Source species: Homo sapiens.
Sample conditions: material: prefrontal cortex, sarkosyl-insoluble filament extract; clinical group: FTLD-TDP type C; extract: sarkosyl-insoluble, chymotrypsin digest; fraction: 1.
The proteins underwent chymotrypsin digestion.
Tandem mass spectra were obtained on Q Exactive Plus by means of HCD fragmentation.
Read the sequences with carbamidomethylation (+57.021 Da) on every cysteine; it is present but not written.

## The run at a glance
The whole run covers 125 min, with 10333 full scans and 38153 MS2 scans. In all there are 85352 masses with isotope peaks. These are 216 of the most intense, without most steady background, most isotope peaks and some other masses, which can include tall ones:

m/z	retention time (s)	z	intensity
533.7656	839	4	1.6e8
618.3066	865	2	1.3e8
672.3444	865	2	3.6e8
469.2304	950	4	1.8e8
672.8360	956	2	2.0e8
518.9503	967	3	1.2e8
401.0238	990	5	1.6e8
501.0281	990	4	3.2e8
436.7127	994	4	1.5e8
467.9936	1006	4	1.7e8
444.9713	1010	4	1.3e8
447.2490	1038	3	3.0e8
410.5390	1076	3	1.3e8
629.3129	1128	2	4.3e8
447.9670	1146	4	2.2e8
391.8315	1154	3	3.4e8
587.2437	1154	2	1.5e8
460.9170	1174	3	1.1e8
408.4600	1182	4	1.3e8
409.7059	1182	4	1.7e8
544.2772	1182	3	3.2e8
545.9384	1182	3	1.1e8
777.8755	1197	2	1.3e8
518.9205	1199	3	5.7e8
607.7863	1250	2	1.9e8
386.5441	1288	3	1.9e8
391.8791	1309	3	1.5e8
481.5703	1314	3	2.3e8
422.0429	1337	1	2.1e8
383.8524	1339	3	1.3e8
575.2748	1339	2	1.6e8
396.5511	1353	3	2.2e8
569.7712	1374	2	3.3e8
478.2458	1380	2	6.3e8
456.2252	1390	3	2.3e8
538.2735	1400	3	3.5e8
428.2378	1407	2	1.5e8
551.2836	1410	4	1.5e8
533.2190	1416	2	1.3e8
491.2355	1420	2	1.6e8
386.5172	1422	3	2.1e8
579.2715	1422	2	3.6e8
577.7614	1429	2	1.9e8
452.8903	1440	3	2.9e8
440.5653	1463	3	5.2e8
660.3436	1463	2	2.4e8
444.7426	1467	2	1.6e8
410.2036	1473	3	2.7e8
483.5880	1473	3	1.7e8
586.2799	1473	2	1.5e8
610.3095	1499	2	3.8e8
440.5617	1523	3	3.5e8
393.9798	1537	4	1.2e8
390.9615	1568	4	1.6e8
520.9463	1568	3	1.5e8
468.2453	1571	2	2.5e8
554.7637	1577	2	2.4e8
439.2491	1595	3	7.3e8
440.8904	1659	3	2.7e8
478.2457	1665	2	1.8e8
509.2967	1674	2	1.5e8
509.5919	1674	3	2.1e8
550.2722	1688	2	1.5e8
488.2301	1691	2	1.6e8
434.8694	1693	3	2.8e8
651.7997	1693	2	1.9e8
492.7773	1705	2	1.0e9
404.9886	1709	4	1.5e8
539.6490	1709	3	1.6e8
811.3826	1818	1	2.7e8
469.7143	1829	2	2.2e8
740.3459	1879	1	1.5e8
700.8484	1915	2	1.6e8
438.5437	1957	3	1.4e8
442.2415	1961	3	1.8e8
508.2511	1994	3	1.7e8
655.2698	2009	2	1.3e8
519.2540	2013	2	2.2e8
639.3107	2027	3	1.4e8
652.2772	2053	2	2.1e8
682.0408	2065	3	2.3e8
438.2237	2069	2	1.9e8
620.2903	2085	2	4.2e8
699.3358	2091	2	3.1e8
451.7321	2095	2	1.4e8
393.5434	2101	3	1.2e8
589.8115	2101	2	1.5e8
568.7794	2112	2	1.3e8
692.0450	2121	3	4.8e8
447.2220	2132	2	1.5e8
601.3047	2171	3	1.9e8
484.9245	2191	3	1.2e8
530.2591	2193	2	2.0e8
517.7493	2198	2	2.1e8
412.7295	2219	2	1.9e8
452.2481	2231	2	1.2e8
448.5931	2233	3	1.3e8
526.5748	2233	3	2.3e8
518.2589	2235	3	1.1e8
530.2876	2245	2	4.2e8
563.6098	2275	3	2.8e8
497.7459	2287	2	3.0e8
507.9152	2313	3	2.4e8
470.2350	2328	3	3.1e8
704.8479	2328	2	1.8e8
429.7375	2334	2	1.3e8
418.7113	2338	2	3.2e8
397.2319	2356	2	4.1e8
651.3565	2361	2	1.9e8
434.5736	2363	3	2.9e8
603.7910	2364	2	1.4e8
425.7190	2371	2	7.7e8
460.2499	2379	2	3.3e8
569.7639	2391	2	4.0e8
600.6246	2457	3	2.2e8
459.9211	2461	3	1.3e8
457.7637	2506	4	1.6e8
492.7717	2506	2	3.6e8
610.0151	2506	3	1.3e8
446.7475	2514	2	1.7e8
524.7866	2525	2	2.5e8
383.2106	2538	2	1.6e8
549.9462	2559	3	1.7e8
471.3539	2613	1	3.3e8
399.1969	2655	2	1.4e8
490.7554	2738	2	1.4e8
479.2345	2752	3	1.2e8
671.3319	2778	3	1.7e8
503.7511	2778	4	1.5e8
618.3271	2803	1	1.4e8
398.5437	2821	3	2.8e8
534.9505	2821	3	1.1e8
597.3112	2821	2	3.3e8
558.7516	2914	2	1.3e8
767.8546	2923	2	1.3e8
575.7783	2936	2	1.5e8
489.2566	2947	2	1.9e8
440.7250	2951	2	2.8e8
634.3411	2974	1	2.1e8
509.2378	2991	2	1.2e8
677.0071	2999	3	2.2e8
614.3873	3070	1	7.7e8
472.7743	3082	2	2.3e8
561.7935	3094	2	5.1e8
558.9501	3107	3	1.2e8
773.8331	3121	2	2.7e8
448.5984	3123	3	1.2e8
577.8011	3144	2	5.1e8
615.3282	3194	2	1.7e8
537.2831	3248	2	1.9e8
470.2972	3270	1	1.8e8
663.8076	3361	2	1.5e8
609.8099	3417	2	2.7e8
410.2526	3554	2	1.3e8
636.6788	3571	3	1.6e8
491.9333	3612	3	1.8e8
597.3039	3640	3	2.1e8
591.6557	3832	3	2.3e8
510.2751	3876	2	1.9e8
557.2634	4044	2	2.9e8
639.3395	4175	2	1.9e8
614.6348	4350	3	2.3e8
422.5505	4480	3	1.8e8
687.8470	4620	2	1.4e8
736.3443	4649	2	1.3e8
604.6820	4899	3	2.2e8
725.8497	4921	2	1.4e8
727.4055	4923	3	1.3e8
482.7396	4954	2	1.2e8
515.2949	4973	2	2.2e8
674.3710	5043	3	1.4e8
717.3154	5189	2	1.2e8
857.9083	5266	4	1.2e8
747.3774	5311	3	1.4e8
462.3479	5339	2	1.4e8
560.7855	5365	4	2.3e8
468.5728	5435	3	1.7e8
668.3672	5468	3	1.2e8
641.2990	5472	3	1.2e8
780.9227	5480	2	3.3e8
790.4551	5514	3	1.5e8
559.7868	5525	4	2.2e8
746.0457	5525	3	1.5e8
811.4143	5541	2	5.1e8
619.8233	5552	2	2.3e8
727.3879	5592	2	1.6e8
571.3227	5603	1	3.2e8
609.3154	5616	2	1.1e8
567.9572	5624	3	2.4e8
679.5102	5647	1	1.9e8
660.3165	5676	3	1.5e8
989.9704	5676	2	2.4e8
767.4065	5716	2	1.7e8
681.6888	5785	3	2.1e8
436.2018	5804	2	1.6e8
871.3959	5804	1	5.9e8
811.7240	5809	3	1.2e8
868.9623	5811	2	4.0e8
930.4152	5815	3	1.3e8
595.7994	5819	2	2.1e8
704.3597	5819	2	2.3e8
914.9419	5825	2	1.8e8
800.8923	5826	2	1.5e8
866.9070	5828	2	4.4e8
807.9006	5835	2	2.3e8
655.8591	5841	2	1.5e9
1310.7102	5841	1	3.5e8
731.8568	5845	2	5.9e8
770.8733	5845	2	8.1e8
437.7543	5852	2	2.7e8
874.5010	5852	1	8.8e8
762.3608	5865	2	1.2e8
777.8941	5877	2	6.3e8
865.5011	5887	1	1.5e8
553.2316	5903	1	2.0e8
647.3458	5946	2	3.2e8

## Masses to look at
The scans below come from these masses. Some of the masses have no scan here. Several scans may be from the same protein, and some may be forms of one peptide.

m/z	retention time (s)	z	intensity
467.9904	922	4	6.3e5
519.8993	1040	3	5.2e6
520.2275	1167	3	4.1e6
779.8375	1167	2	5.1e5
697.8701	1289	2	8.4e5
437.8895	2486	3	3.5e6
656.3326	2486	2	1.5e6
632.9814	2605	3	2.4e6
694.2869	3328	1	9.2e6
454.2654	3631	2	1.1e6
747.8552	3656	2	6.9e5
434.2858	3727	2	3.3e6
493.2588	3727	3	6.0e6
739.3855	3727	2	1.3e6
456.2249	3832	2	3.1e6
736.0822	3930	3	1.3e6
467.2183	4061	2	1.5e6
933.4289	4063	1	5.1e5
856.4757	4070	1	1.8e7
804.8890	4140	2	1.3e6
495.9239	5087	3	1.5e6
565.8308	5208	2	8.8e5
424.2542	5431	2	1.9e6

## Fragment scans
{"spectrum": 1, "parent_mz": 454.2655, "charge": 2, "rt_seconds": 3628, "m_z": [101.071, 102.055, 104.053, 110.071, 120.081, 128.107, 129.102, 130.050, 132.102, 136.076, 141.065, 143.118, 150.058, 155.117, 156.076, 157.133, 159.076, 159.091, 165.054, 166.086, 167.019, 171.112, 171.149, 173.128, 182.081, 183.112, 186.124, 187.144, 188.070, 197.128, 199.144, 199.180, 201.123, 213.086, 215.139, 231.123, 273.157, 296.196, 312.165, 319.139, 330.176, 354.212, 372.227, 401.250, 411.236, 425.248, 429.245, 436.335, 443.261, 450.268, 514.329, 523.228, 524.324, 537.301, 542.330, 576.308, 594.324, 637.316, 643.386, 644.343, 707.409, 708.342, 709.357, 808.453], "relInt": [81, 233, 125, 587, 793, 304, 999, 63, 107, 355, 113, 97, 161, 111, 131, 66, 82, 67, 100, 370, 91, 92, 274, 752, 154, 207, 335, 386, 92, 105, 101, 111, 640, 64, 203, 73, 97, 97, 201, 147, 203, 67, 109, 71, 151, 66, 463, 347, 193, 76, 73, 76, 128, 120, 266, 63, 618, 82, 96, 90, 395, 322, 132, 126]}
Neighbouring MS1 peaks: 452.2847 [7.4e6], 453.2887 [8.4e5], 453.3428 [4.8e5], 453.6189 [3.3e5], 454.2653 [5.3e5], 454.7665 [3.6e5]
Annotation: 166.086 [y1] | 450.268 [y4] | 537.301 [y5] | 594.324 [y6] | 707.409 [y7] | 354.212 [y7²⁺] | 808.453 [y8] | 201.123 [b2] | 576.308 [y6-H2O] | 183.112 [b2-H2O] | 296.196 [b3-H2O] | 173.128 [a2] | 273.157 [int(SGK)] | 330.176 [int(GSGK)] | 120.081 [F immonium]
Best match: VTIGSGKVF, secure, 99%
Source protein: Glutamate receptor ionotropic, NMDA 2B (GRIN2B, Q13224) (or a close relative)

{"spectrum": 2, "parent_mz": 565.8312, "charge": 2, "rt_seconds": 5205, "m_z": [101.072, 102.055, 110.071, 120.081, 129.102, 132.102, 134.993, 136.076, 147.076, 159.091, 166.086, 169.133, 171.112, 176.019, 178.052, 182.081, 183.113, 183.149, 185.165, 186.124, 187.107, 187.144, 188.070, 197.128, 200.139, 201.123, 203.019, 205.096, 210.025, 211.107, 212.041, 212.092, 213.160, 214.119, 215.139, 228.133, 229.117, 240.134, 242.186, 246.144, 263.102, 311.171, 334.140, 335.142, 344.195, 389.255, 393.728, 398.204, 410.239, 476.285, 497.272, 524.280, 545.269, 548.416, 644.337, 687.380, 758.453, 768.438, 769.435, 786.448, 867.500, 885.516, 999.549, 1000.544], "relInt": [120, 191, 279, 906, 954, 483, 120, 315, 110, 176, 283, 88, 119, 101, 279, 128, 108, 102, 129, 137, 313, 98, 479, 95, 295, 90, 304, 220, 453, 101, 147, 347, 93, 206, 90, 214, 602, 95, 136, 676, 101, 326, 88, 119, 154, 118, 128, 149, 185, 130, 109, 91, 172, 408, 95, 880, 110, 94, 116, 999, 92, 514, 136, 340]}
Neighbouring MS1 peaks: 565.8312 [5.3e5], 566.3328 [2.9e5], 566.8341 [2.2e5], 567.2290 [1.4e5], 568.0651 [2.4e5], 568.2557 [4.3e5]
Annotation: 132.102 [y1] | 246.144 [y2] | 242.186 [b2] | 389.255 [b3] | 476.285 [b4] | 687.380 [b6] | 344.195 [b6²⁺] | 786.448 [b7] | 393.728 [b7²⁺] | 885.516 [b8] | 999.549 [b9] | 228.133 [y2-H2O] | 229.117 [y2-NH3] | 768.438 [b7-H2O] | 867.500 [b8-H2O] | 758.453 [a7] | 311.171 [int(PNV)] | 398.204 [int(SPNV)] | 410.239 [int(PNVV)] | 524.280 [int(PNVVN)] | 120.081 [F immonium]
Best match: KIFSPNVVNL, secure, 99%
Source protein: Dynamin-1-like protein (DNM1L, O00429)

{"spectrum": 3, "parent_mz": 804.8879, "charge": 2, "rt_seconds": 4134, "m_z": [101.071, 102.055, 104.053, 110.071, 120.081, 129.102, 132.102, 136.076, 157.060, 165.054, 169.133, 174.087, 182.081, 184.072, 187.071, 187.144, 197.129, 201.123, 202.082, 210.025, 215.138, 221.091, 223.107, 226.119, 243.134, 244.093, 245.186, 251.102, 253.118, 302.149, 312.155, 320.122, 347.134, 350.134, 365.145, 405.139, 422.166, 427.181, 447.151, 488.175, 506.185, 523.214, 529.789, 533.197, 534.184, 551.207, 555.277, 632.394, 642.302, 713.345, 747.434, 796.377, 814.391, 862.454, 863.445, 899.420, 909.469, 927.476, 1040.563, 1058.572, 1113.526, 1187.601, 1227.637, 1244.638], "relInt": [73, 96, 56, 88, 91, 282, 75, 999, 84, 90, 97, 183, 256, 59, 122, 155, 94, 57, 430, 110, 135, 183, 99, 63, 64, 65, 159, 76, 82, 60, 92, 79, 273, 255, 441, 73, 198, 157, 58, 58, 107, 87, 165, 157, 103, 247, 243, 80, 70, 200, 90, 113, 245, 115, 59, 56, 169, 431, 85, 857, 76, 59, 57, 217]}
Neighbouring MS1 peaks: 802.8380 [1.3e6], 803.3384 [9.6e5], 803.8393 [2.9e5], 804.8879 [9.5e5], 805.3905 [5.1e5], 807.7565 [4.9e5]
Annotation: 132.102 [y1] | 245.186 [y2] | 632.394 [y6] | 747.434 [y7] | 862.454 [y8] | 1058.572 [y10] | 529.789 [y10²⁺] | 1187.601 [y11] | 1244.638 [y12] | 202.082 [b2] | 365.145 [b3] | 422.166 [b4] | 551.207 [b5] | 1040.563 [y10-H2O] | 184.072 [b2-H2O] | 347.134 [b3-H2O] | 405.139 [b4-NH3] | 533.197 [b5-H2O] | 534.184 [b5-NH3] | 174.087 [a2] | 523.214 [a5] | 796.377 [p-NH3²⁺] | 169.133 [int(PV-CO)] | 187.071 [int(GE)] | 187.144 [int(TL-CO)] | 197.129 [int(PV)] | 215.138 [int(TL)] | 221.091 [int(YG)] | 223.107 [int(SY-CO)] | 251.102 [int(SY)] | 312.155 [int(PVD)] | 350.134 [int(YGE)] | 427.181 [int(PVDD)] | 555.277 [int(PVDDK)] | 102.055 [E immonium] | 136.076 [Y immonium]
Best match: NSYGEPVDDKSATLL, secure, 99%
Source protein: Dynamin-1-like protein (DNM1L, O00429)

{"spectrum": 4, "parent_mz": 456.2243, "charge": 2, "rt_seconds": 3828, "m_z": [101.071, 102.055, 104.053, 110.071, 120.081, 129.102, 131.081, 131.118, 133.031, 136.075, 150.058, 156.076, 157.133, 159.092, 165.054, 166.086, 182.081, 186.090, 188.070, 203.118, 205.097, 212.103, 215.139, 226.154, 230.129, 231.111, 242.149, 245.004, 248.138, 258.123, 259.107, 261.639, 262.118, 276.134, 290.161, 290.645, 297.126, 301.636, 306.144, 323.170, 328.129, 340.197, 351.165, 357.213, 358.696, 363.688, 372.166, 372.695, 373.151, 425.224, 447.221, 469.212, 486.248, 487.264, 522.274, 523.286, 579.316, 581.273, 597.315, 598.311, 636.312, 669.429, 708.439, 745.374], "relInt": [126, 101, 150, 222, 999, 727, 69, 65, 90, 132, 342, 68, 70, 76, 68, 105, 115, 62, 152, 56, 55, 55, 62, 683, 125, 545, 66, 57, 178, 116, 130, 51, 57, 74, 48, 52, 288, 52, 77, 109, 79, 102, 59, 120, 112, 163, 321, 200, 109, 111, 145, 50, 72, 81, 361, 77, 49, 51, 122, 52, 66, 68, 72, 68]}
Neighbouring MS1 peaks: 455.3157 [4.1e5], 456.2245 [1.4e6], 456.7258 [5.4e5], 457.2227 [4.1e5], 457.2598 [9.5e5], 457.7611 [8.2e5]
Annotation: 150.058 [y1] | 297.126 [y2] | 425.224 [y3] | 522.274 [y4] | 261.639 [y4²⁺] | 636.312 [y5] | 276.134 [b2] | 258.123 [b2-H2O] | 259.107 [b2-NH3] | 372.166 [b3-H2O] | 373.151 [b3-NH3] | 469.212 [b4-H2O] | 597.315 [b5-H2O] | 745.374 [b6-NH3] | 372.695 [b6-H2O²⁺] | 101.071 [a1] | 248.138 [a2] | 447.221 [p-H2O²⁺] | 212.103 [int(NP)] | 226.154 [int(PK)] | 262.118 [int(FN)] | 340.197 [int(NPK)] | 487.264 [int(FNPK)] | 104.053 [M immonium] | 120.081 [F immonium]
Best match: QFNPKFM, secure, 99%
Source protein: WD repeat-containing protein 82 (WDR82, Q6UXN9)

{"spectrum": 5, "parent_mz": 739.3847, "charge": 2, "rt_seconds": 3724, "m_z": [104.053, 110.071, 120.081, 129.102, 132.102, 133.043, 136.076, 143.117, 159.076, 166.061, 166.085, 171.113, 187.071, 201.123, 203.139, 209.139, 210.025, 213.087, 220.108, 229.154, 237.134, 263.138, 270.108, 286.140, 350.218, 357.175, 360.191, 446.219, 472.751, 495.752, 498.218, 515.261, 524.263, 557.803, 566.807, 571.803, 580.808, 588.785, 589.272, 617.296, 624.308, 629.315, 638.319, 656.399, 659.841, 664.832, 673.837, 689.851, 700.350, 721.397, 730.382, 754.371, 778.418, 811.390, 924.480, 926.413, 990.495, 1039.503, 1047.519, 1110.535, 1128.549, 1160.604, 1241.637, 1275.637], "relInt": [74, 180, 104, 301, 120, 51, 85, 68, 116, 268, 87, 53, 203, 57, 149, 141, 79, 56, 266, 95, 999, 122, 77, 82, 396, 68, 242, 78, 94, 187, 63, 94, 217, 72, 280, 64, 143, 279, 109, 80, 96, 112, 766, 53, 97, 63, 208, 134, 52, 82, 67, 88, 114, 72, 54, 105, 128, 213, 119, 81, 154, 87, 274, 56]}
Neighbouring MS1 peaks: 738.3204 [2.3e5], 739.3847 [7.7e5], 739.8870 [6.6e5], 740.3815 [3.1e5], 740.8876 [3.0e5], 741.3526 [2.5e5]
Annotation: 132.102 [y1] | 203.139 [y2] | 700.350 [y7] | 1128.549 [y12] | 1241.637 [y13] | 689.851 [y14²⁺] | 237.134 [b2] | 350.218 [b3] | 721.397 [b7] | 778.418 [b8] | 990.495 [b10] | 495.752 [b10²⁺] | 1047.519 [b11] | 524.263 [b11²⁺] | 1160.604 [b12] | 580.808 [b12²⁺] | 1275.637 [b13] | 638.319 [b13²⁺] | 673.837 [b14²⁺] | 1110.535 [y12-H2O] | 515.261 [b11-H2O²⁺] | 571.803 [b12-H2O²⁺] | 629.315 [b13-H2O²⁺] | 664.832 [b14-H2O²⁺] | 209.139 [a2] | 730.382 [p-H2O²⁺] | 143.117 [int(GL-CO)] | 159.076 [int(EG-CO)] | 171.113 [int(GL)] | 187.071 [int(EG)] | 213.087 [int(PD)] | 270.108 [int(GPD)] | 286.140 [int(DGL)] | 357.175 [int(GLDA)] | 498.218 [int(PDGLD)] | 110.071 [H immonium]
Best match: VHLKEGGGPDGLDAL, secure, 99%
Source protein: PiggyBac transposable element-derived protein 5 (PGBD5, Q8N414)

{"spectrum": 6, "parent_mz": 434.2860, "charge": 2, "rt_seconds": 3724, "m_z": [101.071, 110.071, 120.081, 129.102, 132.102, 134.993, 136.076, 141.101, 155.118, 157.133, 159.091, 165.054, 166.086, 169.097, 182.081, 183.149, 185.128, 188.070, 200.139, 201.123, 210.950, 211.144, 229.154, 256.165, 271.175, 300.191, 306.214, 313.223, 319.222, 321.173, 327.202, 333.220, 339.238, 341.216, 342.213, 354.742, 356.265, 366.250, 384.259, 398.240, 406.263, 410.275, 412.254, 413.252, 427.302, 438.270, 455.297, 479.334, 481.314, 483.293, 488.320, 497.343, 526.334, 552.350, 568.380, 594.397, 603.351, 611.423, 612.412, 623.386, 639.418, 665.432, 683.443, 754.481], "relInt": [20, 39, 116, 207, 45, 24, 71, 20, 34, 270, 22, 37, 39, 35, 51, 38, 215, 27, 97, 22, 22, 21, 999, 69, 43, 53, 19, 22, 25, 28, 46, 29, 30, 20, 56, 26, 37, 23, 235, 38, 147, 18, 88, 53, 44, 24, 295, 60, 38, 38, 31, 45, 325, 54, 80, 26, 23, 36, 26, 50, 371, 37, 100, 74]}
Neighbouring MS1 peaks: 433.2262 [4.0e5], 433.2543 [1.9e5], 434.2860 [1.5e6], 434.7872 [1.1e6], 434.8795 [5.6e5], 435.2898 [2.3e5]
Annotation: 132.102 [y1] | 229.154 [y2] | 300.191 [y3] | 612.412 [y6] | 683.443 [y7] | 754.481 [y8] | 185.128 [b2] | 256.165 [b3] | 384.259 [b4] | 497.343 [b5] | 568.380 [b6] | 639.418 [b7] | 211.144 [y2-H2O] | 366.250 [b4-H2O] | 479.334 [b5-H2O] | 157.133 [a2] | 356.265 [a4] | 611.423 [a7] | 141.101 [int(AP-CO)] | 169.097 [int(AP)] | 200.139 [int(AK)] | 271.175 [int(AAK)] | 313.223 [int(AKI)]
Best match: IAAKIAAPL, probable, 90%

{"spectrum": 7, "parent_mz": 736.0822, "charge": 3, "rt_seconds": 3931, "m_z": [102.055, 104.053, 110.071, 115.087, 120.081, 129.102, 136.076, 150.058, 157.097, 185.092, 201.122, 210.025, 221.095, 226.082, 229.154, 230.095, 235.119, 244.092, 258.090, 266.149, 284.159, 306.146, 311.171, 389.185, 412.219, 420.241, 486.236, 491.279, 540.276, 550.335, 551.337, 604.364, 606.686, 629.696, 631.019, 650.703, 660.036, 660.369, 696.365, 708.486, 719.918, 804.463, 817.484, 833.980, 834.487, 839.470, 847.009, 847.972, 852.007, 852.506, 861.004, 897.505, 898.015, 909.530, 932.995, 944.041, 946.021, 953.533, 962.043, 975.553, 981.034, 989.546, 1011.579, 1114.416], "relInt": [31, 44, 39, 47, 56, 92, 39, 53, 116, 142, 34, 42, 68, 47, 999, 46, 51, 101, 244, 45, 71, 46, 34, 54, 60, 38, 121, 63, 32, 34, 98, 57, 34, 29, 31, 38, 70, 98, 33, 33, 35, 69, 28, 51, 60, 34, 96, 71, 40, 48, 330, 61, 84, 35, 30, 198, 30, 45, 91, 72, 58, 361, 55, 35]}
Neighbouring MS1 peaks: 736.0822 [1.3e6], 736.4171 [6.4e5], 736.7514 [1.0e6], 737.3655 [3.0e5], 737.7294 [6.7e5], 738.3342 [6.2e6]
Annotation: 229.154 [y2] | 389.185 [y3] | 486.236 [y4] | 833.980 [y15²⁺] | 898.015 [y16²⁺] | 962.043 [y17²⁺] | 1011.579 [y18²⁺] | 185.092 [b2] | 284.159 [b3] | 412.219 [b4] | 540.276 [b5] | 696.365 [b7] | 804.463 [b15²⁺] | 861.004 [b16²⁺] | 909.530 [b17²⁺] | 989.546 [b18²⁺] | 953.533 [y17-NH3²⁺] | 266.149 [b3-H2O] | 852.007 [b16-H2O²⁺] | 981.034 [b18-NH3²⁺] | 157.097 [a2] | 230.095 [int(PC-CO)] | 258.090 [int(PC)] | 102.055 [E immonium] | 834.487 [y15²⁺ isotope] | 852.506 [b16-H2O²⁺ isotope]
Best match: SPVQQGVIIKRKSGEIPCPL, probable, 90%
Source protein: PiggyBac transposable element-derived protein 5 (PGBD5, Q8N414)

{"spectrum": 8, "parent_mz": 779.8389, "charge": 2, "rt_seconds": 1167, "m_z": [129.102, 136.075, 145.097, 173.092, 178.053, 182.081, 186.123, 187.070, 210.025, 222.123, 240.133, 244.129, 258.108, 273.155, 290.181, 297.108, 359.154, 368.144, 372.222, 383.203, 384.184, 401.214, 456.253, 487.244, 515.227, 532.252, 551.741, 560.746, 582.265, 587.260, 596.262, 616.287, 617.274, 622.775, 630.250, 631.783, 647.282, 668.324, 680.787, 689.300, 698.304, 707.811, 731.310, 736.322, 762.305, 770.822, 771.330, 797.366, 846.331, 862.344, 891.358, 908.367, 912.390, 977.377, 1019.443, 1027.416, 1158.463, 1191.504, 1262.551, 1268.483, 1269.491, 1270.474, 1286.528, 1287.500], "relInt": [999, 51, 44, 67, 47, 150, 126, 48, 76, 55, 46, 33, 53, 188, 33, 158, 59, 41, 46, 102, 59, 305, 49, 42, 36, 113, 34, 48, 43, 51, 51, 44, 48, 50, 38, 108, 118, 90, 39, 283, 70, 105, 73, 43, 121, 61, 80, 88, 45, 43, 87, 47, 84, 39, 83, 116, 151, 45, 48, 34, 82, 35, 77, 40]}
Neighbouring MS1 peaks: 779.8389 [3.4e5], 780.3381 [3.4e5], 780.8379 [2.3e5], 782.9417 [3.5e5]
Annotation: 182.081 [y1] | 297.108 [y2] | 368.144 [y3] | 668.324 [y6] | 797.366 [y7] | 912.390 [y8] | 1027.416 [y9] | 1158.463 [y10] | 1286.528 [y11] | 707.811 [y12²⁺] | 736.322 [y13²⁺] | 273.155 [b3] | 401.214 [b4] | 532.252 [b5] | 647.282 [b6] | 762.305 [b7] | 891.358 [b8] | 1019.443 [b9] | 560.746 [b10²⁺] | 596.262 [b11²⁺] | 1262.551 [b12] | 631.783 [b12²⁺] | 689.300 [b13²⁺] | 1269.491 [y11-NH3] | 383.203 [b4-H2O] | 384.184 [b4-NH3] | 515.227 [b5-NH3] | 630.250 [b6-NH3] | 551.741 [b10-H2O²⁺] | 587.260 [b11-H2O²⁺] | 622.775 [b12-H2O²⁺] | 680.787 [b13-NH3²⁺] | 770.822 [p-H2O²⁺] | 771.330 [p-NH3²⁺] | 145.097 [int(TA-CO)] | 173.092 [int(TA)] | 186.123 [int(GK)] | 187.070 [int(AD)] | 244.129 [int(TAA)] | 258.108 [int(AAD)] | 359.154 [int(TAAD)] | 372.222 [int(KTAA)] | 136.075 [Y immonium]
Best match: SGKQMN[+0.9840]DEKTAADY, secure, 99%
Source protein: Ubiquitin-like protein NEDD8 (NEDD8, Q15843)

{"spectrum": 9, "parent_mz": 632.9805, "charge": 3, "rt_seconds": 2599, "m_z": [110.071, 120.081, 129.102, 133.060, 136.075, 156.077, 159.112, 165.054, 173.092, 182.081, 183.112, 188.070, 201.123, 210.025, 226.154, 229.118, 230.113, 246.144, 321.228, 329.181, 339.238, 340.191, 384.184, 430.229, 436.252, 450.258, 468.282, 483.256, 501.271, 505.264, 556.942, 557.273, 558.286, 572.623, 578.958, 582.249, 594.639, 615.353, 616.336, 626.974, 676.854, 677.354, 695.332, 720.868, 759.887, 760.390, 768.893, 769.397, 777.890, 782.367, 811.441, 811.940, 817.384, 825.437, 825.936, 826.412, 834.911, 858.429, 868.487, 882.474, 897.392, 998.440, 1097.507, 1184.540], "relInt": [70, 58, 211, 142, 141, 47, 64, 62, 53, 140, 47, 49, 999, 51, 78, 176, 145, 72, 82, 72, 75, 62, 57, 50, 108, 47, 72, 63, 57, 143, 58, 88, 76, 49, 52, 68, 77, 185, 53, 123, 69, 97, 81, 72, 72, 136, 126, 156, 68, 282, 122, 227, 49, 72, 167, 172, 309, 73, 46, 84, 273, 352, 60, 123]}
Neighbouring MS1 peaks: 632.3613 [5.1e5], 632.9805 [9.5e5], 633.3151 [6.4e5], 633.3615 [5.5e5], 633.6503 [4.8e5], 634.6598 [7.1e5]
Annotation: 182.081 [y1] | 582.249 [y4] | 695.332 [y5] | 782.367 [y6] | 897.392 [y7] | 998.440 [y8] | 1097.507 [y9] | 1184.540 [y10] | 720.868 [y12²⁺] | 777.890 [y13²⁺] | 834.911 [y14²⁺] | 556.942 [y14³⁺] | 594.639 [y15³⁺] | 229.118 [b2] | 558.286 [b10²⁺] | 858.429 [b15²⁺] | 201.123 [a2] | 626.974 [p-H2O³⁺] | 136.075 [Y immonium] | 557.273 [y14³⁺ isotope]
Best match: DINNKKSVTDSIRDEY, secure, 99%
Source protein: Dynamin-1-like protein (DNM1L, O00429)

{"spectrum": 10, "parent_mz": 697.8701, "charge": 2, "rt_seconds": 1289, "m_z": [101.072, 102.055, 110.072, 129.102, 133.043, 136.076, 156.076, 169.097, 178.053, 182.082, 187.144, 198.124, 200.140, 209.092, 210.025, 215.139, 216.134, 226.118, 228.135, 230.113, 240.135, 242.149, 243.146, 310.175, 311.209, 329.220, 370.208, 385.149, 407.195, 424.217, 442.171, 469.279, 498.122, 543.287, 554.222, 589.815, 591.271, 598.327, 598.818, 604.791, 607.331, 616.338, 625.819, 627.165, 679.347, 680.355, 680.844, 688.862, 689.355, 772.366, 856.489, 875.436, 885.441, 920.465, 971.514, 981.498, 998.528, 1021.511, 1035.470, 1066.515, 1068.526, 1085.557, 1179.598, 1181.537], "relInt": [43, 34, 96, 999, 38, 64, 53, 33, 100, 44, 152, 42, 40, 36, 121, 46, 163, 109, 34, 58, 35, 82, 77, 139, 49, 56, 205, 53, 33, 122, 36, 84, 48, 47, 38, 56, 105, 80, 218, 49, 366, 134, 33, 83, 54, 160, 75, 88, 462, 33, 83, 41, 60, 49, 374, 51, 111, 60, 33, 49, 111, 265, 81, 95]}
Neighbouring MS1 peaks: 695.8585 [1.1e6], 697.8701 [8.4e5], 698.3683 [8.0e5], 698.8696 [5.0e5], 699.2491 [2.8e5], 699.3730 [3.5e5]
Annotation: 182.082 [y1] | 310.175 [y2] | 424.217 [y3] | 1066.515 [y8] | 1179.598 [y9] | 216.134 [b2] | 329.220 [b3] | 856.489 [b7] | 971.514 [b8] | 1085.557 [b9] | 543.287 [b9²⁺] | 607.331 [b10²⁺] | 407.195 [y3-NH3] | 198.124 [b2-H2O] | 311.209 [b3-H2O] | 1068.526 [b9-NH3] | 598.327 [b10-H2O²⁺] | 598.818 [b10-NH3²⁺] | 688.862 [p-H2O²⁺] | 689.355 [p-NH3²⁺] | 243.146 [int(NK)] | 102.055 [E immonium] | 136.076 [Y immonium]
Best match: SKLLREEDNKY, secure, 99%
Source protein: Stromal membrane-associated protein 1 (SMAP1, Q8IYB5)

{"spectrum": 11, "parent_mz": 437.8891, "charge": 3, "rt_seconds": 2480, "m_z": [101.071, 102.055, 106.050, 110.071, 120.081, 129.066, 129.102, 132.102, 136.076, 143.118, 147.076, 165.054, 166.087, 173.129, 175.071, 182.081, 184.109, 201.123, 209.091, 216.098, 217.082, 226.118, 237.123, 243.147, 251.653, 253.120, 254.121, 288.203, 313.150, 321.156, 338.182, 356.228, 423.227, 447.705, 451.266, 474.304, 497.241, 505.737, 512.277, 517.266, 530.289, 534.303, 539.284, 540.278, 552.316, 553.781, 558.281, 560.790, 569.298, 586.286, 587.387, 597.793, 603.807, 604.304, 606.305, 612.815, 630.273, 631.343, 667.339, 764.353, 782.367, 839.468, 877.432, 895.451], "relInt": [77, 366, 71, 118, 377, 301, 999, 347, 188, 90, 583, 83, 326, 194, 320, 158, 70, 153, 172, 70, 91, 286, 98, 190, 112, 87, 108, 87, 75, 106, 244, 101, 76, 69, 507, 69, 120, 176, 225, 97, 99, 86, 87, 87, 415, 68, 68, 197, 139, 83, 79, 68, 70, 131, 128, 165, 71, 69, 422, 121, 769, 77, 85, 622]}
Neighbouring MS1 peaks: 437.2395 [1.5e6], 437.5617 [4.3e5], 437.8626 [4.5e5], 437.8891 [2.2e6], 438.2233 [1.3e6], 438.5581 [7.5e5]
Annotation: 182.081 [y1] | 338.182 [y2] | 451.266 [y3] | 552.316 [y4] | 667.339 [y5] | 782.367 [y6] | 895.451 [y7] | 512.277 [y8²⁺] | 569.298 [y9²⁺] | 612.815 [y10²⁺] | 175.071 [b2] | 530.289 [b5] | 321.156 [y2-NH3] | 534.303 [y4-H2O] | 764.353 [y6-H2O] | 877.432 [y7-H2O] | 560.790 [y9-NH3²⁺] | 603.807 [y10-H2O²⁺] | 604.304 [y10-NH3²⁺] | 147.076 [a2] | 217.082 [int(DT)] | 243.147 [int(NK)] | 356.228 [int(NKI)] | 136.076 [Y immonium]
Best match: SSNKIDDTIRY, secure, 99%
Source protein: WD repeat-containing protein 82 (WDR82, Q6UXN9)

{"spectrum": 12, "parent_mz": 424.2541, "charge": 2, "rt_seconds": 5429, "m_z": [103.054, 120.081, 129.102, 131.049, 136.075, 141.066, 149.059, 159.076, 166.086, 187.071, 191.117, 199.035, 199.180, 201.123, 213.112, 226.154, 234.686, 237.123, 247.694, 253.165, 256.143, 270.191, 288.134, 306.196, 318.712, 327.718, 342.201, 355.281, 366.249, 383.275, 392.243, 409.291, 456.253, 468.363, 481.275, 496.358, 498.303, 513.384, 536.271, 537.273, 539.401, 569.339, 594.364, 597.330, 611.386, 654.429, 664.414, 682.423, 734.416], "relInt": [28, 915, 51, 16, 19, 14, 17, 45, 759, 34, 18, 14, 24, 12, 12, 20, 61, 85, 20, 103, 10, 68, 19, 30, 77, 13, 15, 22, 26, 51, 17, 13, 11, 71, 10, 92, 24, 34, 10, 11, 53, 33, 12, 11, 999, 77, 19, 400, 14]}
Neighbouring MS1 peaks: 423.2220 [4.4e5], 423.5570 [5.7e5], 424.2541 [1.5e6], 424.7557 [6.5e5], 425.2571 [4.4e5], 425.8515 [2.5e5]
Annotation: 166.086 [y1] | 237.123 [y2] | 734.416 [y6] | 270.191 [b2] | 383.275 [b3] | 496.358 [b4] | 611.386 [b5] | 306.196 [b5²⁺] | 682.423 [b6] | 253.165 [b2-NH3] | 366.249 [b3-NH3] | 594.364 [b5-NH3] | 664.414 [b6-H2O] | 355.281 [a3] | 468.363 [a4] | 654.429 [a6] | 159.076 [int(DA-CO)] | 187.071 [int(DA)] | 342.201 [int(LID)] | 498.303 [int(RLID)] | 120.081 [F immonium]
Best match: IRLIDAF, probable, 95%
Source protein: WD repeat-containing protein 82 (WDR82, Q6UXN9)

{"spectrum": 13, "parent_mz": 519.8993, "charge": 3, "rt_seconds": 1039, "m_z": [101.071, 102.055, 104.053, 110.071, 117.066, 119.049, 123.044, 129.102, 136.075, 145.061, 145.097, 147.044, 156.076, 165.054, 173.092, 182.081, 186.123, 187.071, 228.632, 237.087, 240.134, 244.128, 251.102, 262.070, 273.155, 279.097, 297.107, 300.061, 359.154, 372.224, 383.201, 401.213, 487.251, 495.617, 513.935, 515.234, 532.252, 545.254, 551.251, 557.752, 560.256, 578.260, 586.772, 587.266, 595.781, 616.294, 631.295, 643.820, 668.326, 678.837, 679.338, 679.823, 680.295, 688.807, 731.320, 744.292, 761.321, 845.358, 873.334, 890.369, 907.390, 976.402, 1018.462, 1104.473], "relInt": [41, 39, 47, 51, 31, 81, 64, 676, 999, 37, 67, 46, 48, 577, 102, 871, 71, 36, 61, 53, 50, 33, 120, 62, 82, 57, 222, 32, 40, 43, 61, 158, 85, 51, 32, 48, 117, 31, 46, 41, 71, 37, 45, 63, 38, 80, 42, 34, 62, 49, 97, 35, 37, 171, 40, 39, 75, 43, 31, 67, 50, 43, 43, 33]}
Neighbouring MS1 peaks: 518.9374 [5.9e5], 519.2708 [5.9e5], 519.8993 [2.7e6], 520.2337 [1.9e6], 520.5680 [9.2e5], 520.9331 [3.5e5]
Compared with scan 8, the neutral mass is about 0.99 Da lighter. Recurring here: that scan's b3, b4, b5, y1, y2 and y6. Moved by the same mass, divided by the ion's charge: that scan's b7 to 761.321, b8 to 890.369, b9 to 1018.462, b10²⁺ to 560.256, b11²⁺ to 595.781.
Annotation: 182.081 [y1] | 297.107 [y2] | 668.326 [y6] | 145.061 [b2] | 273.155 [b3] | 401.213 [b4] | 532.252 [b5] | 761.321 [b7] | 890.369 [b8] | 1018.462 [b9] | 560.256 [b10²⁺] | 595.781 [b11²⁺] | 631.295 [b12²⁺] | 688.807 [b13²⁺] | 279.097 [y2-H2O] | 383.201 [b4-H2O] | 744.292 [b7-NH3] | 873.334 [b8-NH3] | 551.251 [b10-H2O²⁺] | 586.772 [b11-H2O²⁺] | 587.266 [b11-NH3²⁺] | 680.295 [b13-NH3²⁺] | 117.066 [a2] | 145.097 [int(TA-CO)] | 173.092 [int(TA)] | 186.123 [int(GK)] | 187.071 [int(AD)] | 244.128 [int(TAA)] | 359.154 [int(TAAD)] | 372.224 [int(KTAA)] | 101.071 [Q immonium] | 102.055 [E immonium] | 104.053 [M immonium] | 136.075 [Y immonium]
Best match: SGKQMNDEKTAADY, secure, 99%
Source protein: Ubiquitin-like protein NEDD8 (NEDD8, Q15843)

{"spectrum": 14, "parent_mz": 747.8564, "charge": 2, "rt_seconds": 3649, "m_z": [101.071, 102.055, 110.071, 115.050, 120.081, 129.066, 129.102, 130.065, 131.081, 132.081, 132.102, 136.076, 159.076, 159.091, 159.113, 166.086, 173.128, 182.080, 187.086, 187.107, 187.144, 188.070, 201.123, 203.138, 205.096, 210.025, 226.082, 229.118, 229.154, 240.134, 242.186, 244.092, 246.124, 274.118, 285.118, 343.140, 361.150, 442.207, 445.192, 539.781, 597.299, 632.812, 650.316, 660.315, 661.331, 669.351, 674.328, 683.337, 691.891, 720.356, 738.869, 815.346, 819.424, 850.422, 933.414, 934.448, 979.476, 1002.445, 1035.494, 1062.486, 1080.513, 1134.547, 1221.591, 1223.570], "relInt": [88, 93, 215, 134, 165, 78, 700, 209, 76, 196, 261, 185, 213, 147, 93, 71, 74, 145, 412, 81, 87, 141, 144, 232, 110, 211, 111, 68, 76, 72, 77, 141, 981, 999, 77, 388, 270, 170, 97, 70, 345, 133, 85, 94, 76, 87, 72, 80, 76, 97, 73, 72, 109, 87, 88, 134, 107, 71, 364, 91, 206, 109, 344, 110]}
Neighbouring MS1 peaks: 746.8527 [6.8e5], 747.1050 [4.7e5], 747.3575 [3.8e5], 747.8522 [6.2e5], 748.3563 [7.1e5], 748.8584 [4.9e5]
Annotation: 132.102 [y1] | 203.138 [y2] | 819.424 [y9] | 934.448 [y10] | 1035.494 [y11] | 1221.591 [y13] | 274.118 [b2] | 361.150 [b3] | 343.140 [b3-H2O] | 442.207 [b4-H2O] | 246.124 [a2] | 101.071 [int(GA-CO)] | 129.066 [int(GA)] | 131.081 [int(SA-CO)] | 159.076 [int(SA)] | 159.113 [int(SV-CO)] | 173.128 [int(VT-CO)] | 187.107 [int(SV)] | 201.123 [int(VT)] | 102.055 [E immonium] | 159.091 [W immonium]
Best match: SWSVTDKEGAGSSAL, secure, 99%
Source protein: Spermatid perinuclear RNA-binding protein (STRBP, Q96SI9)

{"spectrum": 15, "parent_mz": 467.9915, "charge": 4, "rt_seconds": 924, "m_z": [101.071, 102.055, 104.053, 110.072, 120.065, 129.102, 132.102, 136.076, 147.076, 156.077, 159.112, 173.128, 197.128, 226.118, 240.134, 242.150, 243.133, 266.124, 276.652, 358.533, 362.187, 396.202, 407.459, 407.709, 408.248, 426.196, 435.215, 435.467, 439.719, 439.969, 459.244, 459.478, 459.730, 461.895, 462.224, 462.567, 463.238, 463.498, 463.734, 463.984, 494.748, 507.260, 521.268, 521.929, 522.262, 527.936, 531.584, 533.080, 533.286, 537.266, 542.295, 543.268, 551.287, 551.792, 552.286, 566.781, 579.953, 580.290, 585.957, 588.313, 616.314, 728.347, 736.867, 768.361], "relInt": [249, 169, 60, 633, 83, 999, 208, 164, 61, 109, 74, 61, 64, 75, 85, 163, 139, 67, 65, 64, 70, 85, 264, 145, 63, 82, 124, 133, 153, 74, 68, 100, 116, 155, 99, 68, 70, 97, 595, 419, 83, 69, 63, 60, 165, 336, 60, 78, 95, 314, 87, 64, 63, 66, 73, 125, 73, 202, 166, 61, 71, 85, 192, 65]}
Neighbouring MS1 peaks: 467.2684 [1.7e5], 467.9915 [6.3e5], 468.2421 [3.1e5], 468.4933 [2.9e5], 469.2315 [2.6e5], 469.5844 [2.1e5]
Annotation: 132.102 [y1] | 768.361 [y6] | 494.748 [b8²⁺] | 736.867 [b12²⁺] | 537.266 [b13³⁺] | 579.953 [b14³⁺] | 242.150 [y2-H2O] | 243.133 [y2-NH3] | 542.295 [b9-H2O²⁺] | 728.347 [b12-NH3²⁺] | 463.734 [p-NH3⁴⁺] | 101.071 [Q immonium] | 102.055 [E immonium] | 110.072 [H immonium] | 463.984 [p-NH3⁴⁺ isotope]
Best match: SCREKAQKLNEQHQL, probable, 85%
Source protein: Stromal membrane-associated protein 1 (SMAP1, Q8IYB5)

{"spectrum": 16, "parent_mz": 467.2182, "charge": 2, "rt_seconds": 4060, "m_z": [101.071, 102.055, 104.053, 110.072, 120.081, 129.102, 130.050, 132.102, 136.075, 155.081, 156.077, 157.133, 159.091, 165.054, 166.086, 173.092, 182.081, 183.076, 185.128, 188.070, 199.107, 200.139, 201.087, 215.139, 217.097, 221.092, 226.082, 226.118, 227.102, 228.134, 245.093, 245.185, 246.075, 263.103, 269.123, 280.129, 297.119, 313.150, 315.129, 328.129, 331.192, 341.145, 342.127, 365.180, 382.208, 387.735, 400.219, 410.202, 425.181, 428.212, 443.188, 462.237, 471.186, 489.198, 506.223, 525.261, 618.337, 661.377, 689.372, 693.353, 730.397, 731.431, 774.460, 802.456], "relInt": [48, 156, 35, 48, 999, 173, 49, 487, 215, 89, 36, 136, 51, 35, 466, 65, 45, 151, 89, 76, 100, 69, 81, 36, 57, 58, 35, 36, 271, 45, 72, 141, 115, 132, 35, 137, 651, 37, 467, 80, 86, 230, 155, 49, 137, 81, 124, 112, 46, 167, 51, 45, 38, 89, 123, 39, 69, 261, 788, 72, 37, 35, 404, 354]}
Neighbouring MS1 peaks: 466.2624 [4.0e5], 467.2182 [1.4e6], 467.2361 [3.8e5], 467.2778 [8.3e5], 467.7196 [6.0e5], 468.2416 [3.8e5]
Annotation: 166.086 [y1] | 280.129 [y2] | 506.223 [y4] | 201.087 [b2] | 315.129 [b3] | 428.212 [b4] | 525.261 [b5] | 263.103 [y2-NH3] | 489.198 [y4-NH3] | 183.076 [b2-H2O] | 297.119 [b3-H2O] | 410.202 [b4-H2O] | 102.055 [a1] | 173.092 [a2] | 400.219 [a4] | 341.145 [int(PEN)] | 120.081 [F immonium]
Best match: EANLPENF, secure, 99%
Source protein: Stromal membrane-associated protein 1 (SMAP1, Q8IYB5)

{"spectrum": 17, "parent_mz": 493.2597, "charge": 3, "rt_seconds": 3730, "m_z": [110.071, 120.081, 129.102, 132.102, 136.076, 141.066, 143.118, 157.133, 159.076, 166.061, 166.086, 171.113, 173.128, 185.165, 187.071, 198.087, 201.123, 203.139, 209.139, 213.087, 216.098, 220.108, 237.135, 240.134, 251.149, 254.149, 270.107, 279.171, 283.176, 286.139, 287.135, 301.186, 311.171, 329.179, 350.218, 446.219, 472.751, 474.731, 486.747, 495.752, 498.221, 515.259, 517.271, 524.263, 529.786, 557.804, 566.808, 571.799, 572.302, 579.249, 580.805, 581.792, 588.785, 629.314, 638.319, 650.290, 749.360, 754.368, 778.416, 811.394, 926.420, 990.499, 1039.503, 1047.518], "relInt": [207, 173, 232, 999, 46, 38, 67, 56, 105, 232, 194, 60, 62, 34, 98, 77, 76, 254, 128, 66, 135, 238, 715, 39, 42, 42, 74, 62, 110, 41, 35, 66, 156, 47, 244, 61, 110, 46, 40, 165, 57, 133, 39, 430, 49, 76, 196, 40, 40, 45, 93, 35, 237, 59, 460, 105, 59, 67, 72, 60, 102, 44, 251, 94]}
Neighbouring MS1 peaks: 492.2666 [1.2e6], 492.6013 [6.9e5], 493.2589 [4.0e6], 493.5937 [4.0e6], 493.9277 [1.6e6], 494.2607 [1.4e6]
Same neutral mass as scan 5, in a different charge state and at about the same time. Shared peaks include that scan's b10, b10²⁺, b11, b11²⁺, b12²⁺, b13²⁺, y1 and y2.
Annotation: 132.102 [y1] | 203.139 [y2] | 237.135 [b2] | 350.218 [b3] | 778.416 [b8] | 990.499 [b10] | 495.752 [b10²⁺] | 1047.518 [b11] | 524.263 [b11²⁺] | 580.805 [b12²⁺] | 638.319 [b13²⁺] | 486.747 [b10-H2O²⁺] | 515.259 [b11-H2O²⁺] | 571.799 [b12-H2O²⁺] | 629.314 [b13-H2O²⁺] | 209.139 [a2] | 143.118 [int(GL-CO)] | 159.076 [int(EG-CO)] | 171.113 [int(GL)] | 187.071 [int(EG)] | 213.087 [int(PD)] | 251.149 [int(HL)] | 270.107 [int(GPD)] | 286.139 [int(DGL)] | 498.221 [int(PDGLD)] | 110.071 [H immonium] | 572.302 [b12-H2O²⁺ isotope]
Best match: VHLKEGGGPDGLDAL, secure, 99%
Source protein: PiggyBac transposable element-derived protein 5 (PGBD5, Q8N414)

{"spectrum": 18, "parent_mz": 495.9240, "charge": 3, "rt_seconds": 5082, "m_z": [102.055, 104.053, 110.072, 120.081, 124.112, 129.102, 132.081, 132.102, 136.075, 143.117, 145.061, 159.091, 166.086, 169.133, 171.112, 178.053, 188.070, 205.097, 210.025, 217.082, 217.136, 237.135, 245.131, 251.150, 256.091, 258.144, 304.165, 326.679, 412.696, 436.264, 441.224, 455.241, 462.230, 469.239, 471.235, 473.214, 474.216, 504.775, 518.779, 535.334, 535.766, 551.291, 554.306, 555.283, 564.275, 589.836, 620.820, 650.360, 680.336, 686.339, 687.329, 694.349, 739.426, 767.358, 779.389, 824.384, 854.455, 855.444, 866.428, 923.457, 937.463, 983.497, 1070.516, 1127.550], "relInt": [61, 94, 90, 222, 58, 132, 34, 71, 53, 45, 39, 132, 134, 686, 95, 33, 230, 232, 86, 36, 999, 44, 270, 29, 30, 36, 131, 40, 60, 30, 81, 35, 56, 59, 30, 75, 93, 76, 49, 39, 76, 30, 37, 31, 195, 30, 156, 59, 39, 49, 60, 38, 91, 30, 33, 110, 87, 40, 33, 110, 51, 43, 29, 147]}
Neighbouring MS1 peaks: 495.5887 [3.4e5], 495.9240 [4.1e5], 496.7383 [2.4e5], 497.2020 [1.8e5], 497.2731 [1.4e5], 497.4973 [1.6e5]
Annotation: 205.097 [y1] | 304.165 [y2] | 441.224 [y3] | 554.306 [y4] | 739.426 [y6] | 854.455 [y7] | 983.497 [y8] | 1070.516 [y9] | 535.766 [y9²⁺] | 1127.550 [y10] | 564.275 [y10²⁺] | 620.820 [y11²⁺] | 686.339 [y12²⁺] | 245.131 [b2] | 217.136 [a2] | 143.117 [int(IG-CO)] | 145.061 [int(GS)] | 171.112 [int(IG)] | 217.082 [int(SE)] | 237.135 [int(HV)] | 251.150 [int(IH)] | 258.144 [int(IGS)] | 436.264 [int(GKIH)] | 102.055 [E immonium] | 104.053 [M immonium] | 110.072 [H immonium] | 159.091 [W immonium]
Best match: IMIGSEDGKIHVW at M+1, secure, 99%
Source protein: WD repeat-containing protein 82 (WDR82, Q6UXN9)

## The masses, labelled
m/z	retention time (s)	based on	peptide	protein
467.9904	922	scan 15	SCREKAQKLNEQHQL	SMAP1
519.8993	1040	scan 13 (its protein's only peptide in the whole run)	SGKQMNDEKTAADY	NEDD8 (rests on one peptide)
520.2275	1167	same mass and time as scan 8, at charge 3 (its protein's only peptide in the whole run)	SGKQMN[+0.9840]DEKTAADY	NEDD8 (rests on one peptide)
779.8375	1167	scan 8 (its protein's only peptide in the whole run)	SGKQMN[+0.9840]DEKTAADY	NEDD8 (rests on one peptide)
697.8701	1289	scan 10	SKLLREEDNKY	SMAP1
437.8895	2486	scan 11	SSNKIDDTIRY	WDR82
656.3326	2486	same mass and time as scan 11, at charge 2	SSNKIDDTIRY	WDR82
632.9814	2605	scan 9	DINNKKSVTDSIRDEY	DNM1L
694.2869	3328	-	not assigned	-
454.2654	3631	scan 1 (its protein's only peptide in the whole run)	VTIGSGKVF	GRIN2B (or a close relative) (rests on one peptide)
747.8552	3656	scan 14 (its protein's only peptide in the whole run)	SWSVTDKEGAGSSAL	STRBP (rests on one peptide)
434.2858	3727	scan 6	IAAKIAAPL	-
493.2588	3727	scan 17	VHLKEGGGPDGLDAL	PGBD5
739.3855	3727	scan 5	VHLKEGGGPDGLDAL	PGBD5
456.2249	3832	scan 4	QFNPKFM	WDR82
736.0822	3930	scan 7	SPVQQGVIIKRKSGEIPCPL	PGBD5
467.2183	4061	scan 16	EANLPENF	SMAP1
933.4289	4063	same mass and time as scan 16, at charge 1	EANLPENF	SMAP1
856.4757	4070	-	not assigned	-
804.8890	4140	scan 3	NSYGEPVDDKSATLL	DNM1L
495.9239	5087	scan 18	IMIGSEDGKIHVW at M+1	WDR82
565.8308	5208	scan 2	KIFSPNVVNL	DNM1L
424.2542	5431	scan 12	IRLIDAF	WDR82

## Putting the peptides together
- Scans 2, 3 and 9: 3 peptides of Dynamin-1-like protein (DNM1L, O00429). These scans cover residues 133-142, 251-266 and 320-334 of its 736 residues.
- Scans 4, 11, 12 and 18: 4 peptides of WD repeat-containing protein 82 (WDR82, Q6UXN9). These scans cover residues 81-91, 218-224, 254-266 and 289-295 of its 313 residues.
- Scans 5, 7 and 17: 2 peptides of PiggyBac transposable element-derived protein 5 (PGBD5, Q8N414). These scans cover residues 301-315 and 420-439 of its 524 residues.
- Scans 10, 15 and 16: 3 peptides of Stromal membrane-associated protein 1 (SMAP1, Q8IYB5). These scans cover residues 5-19, 22-32 and 99-106 of its 467 residues.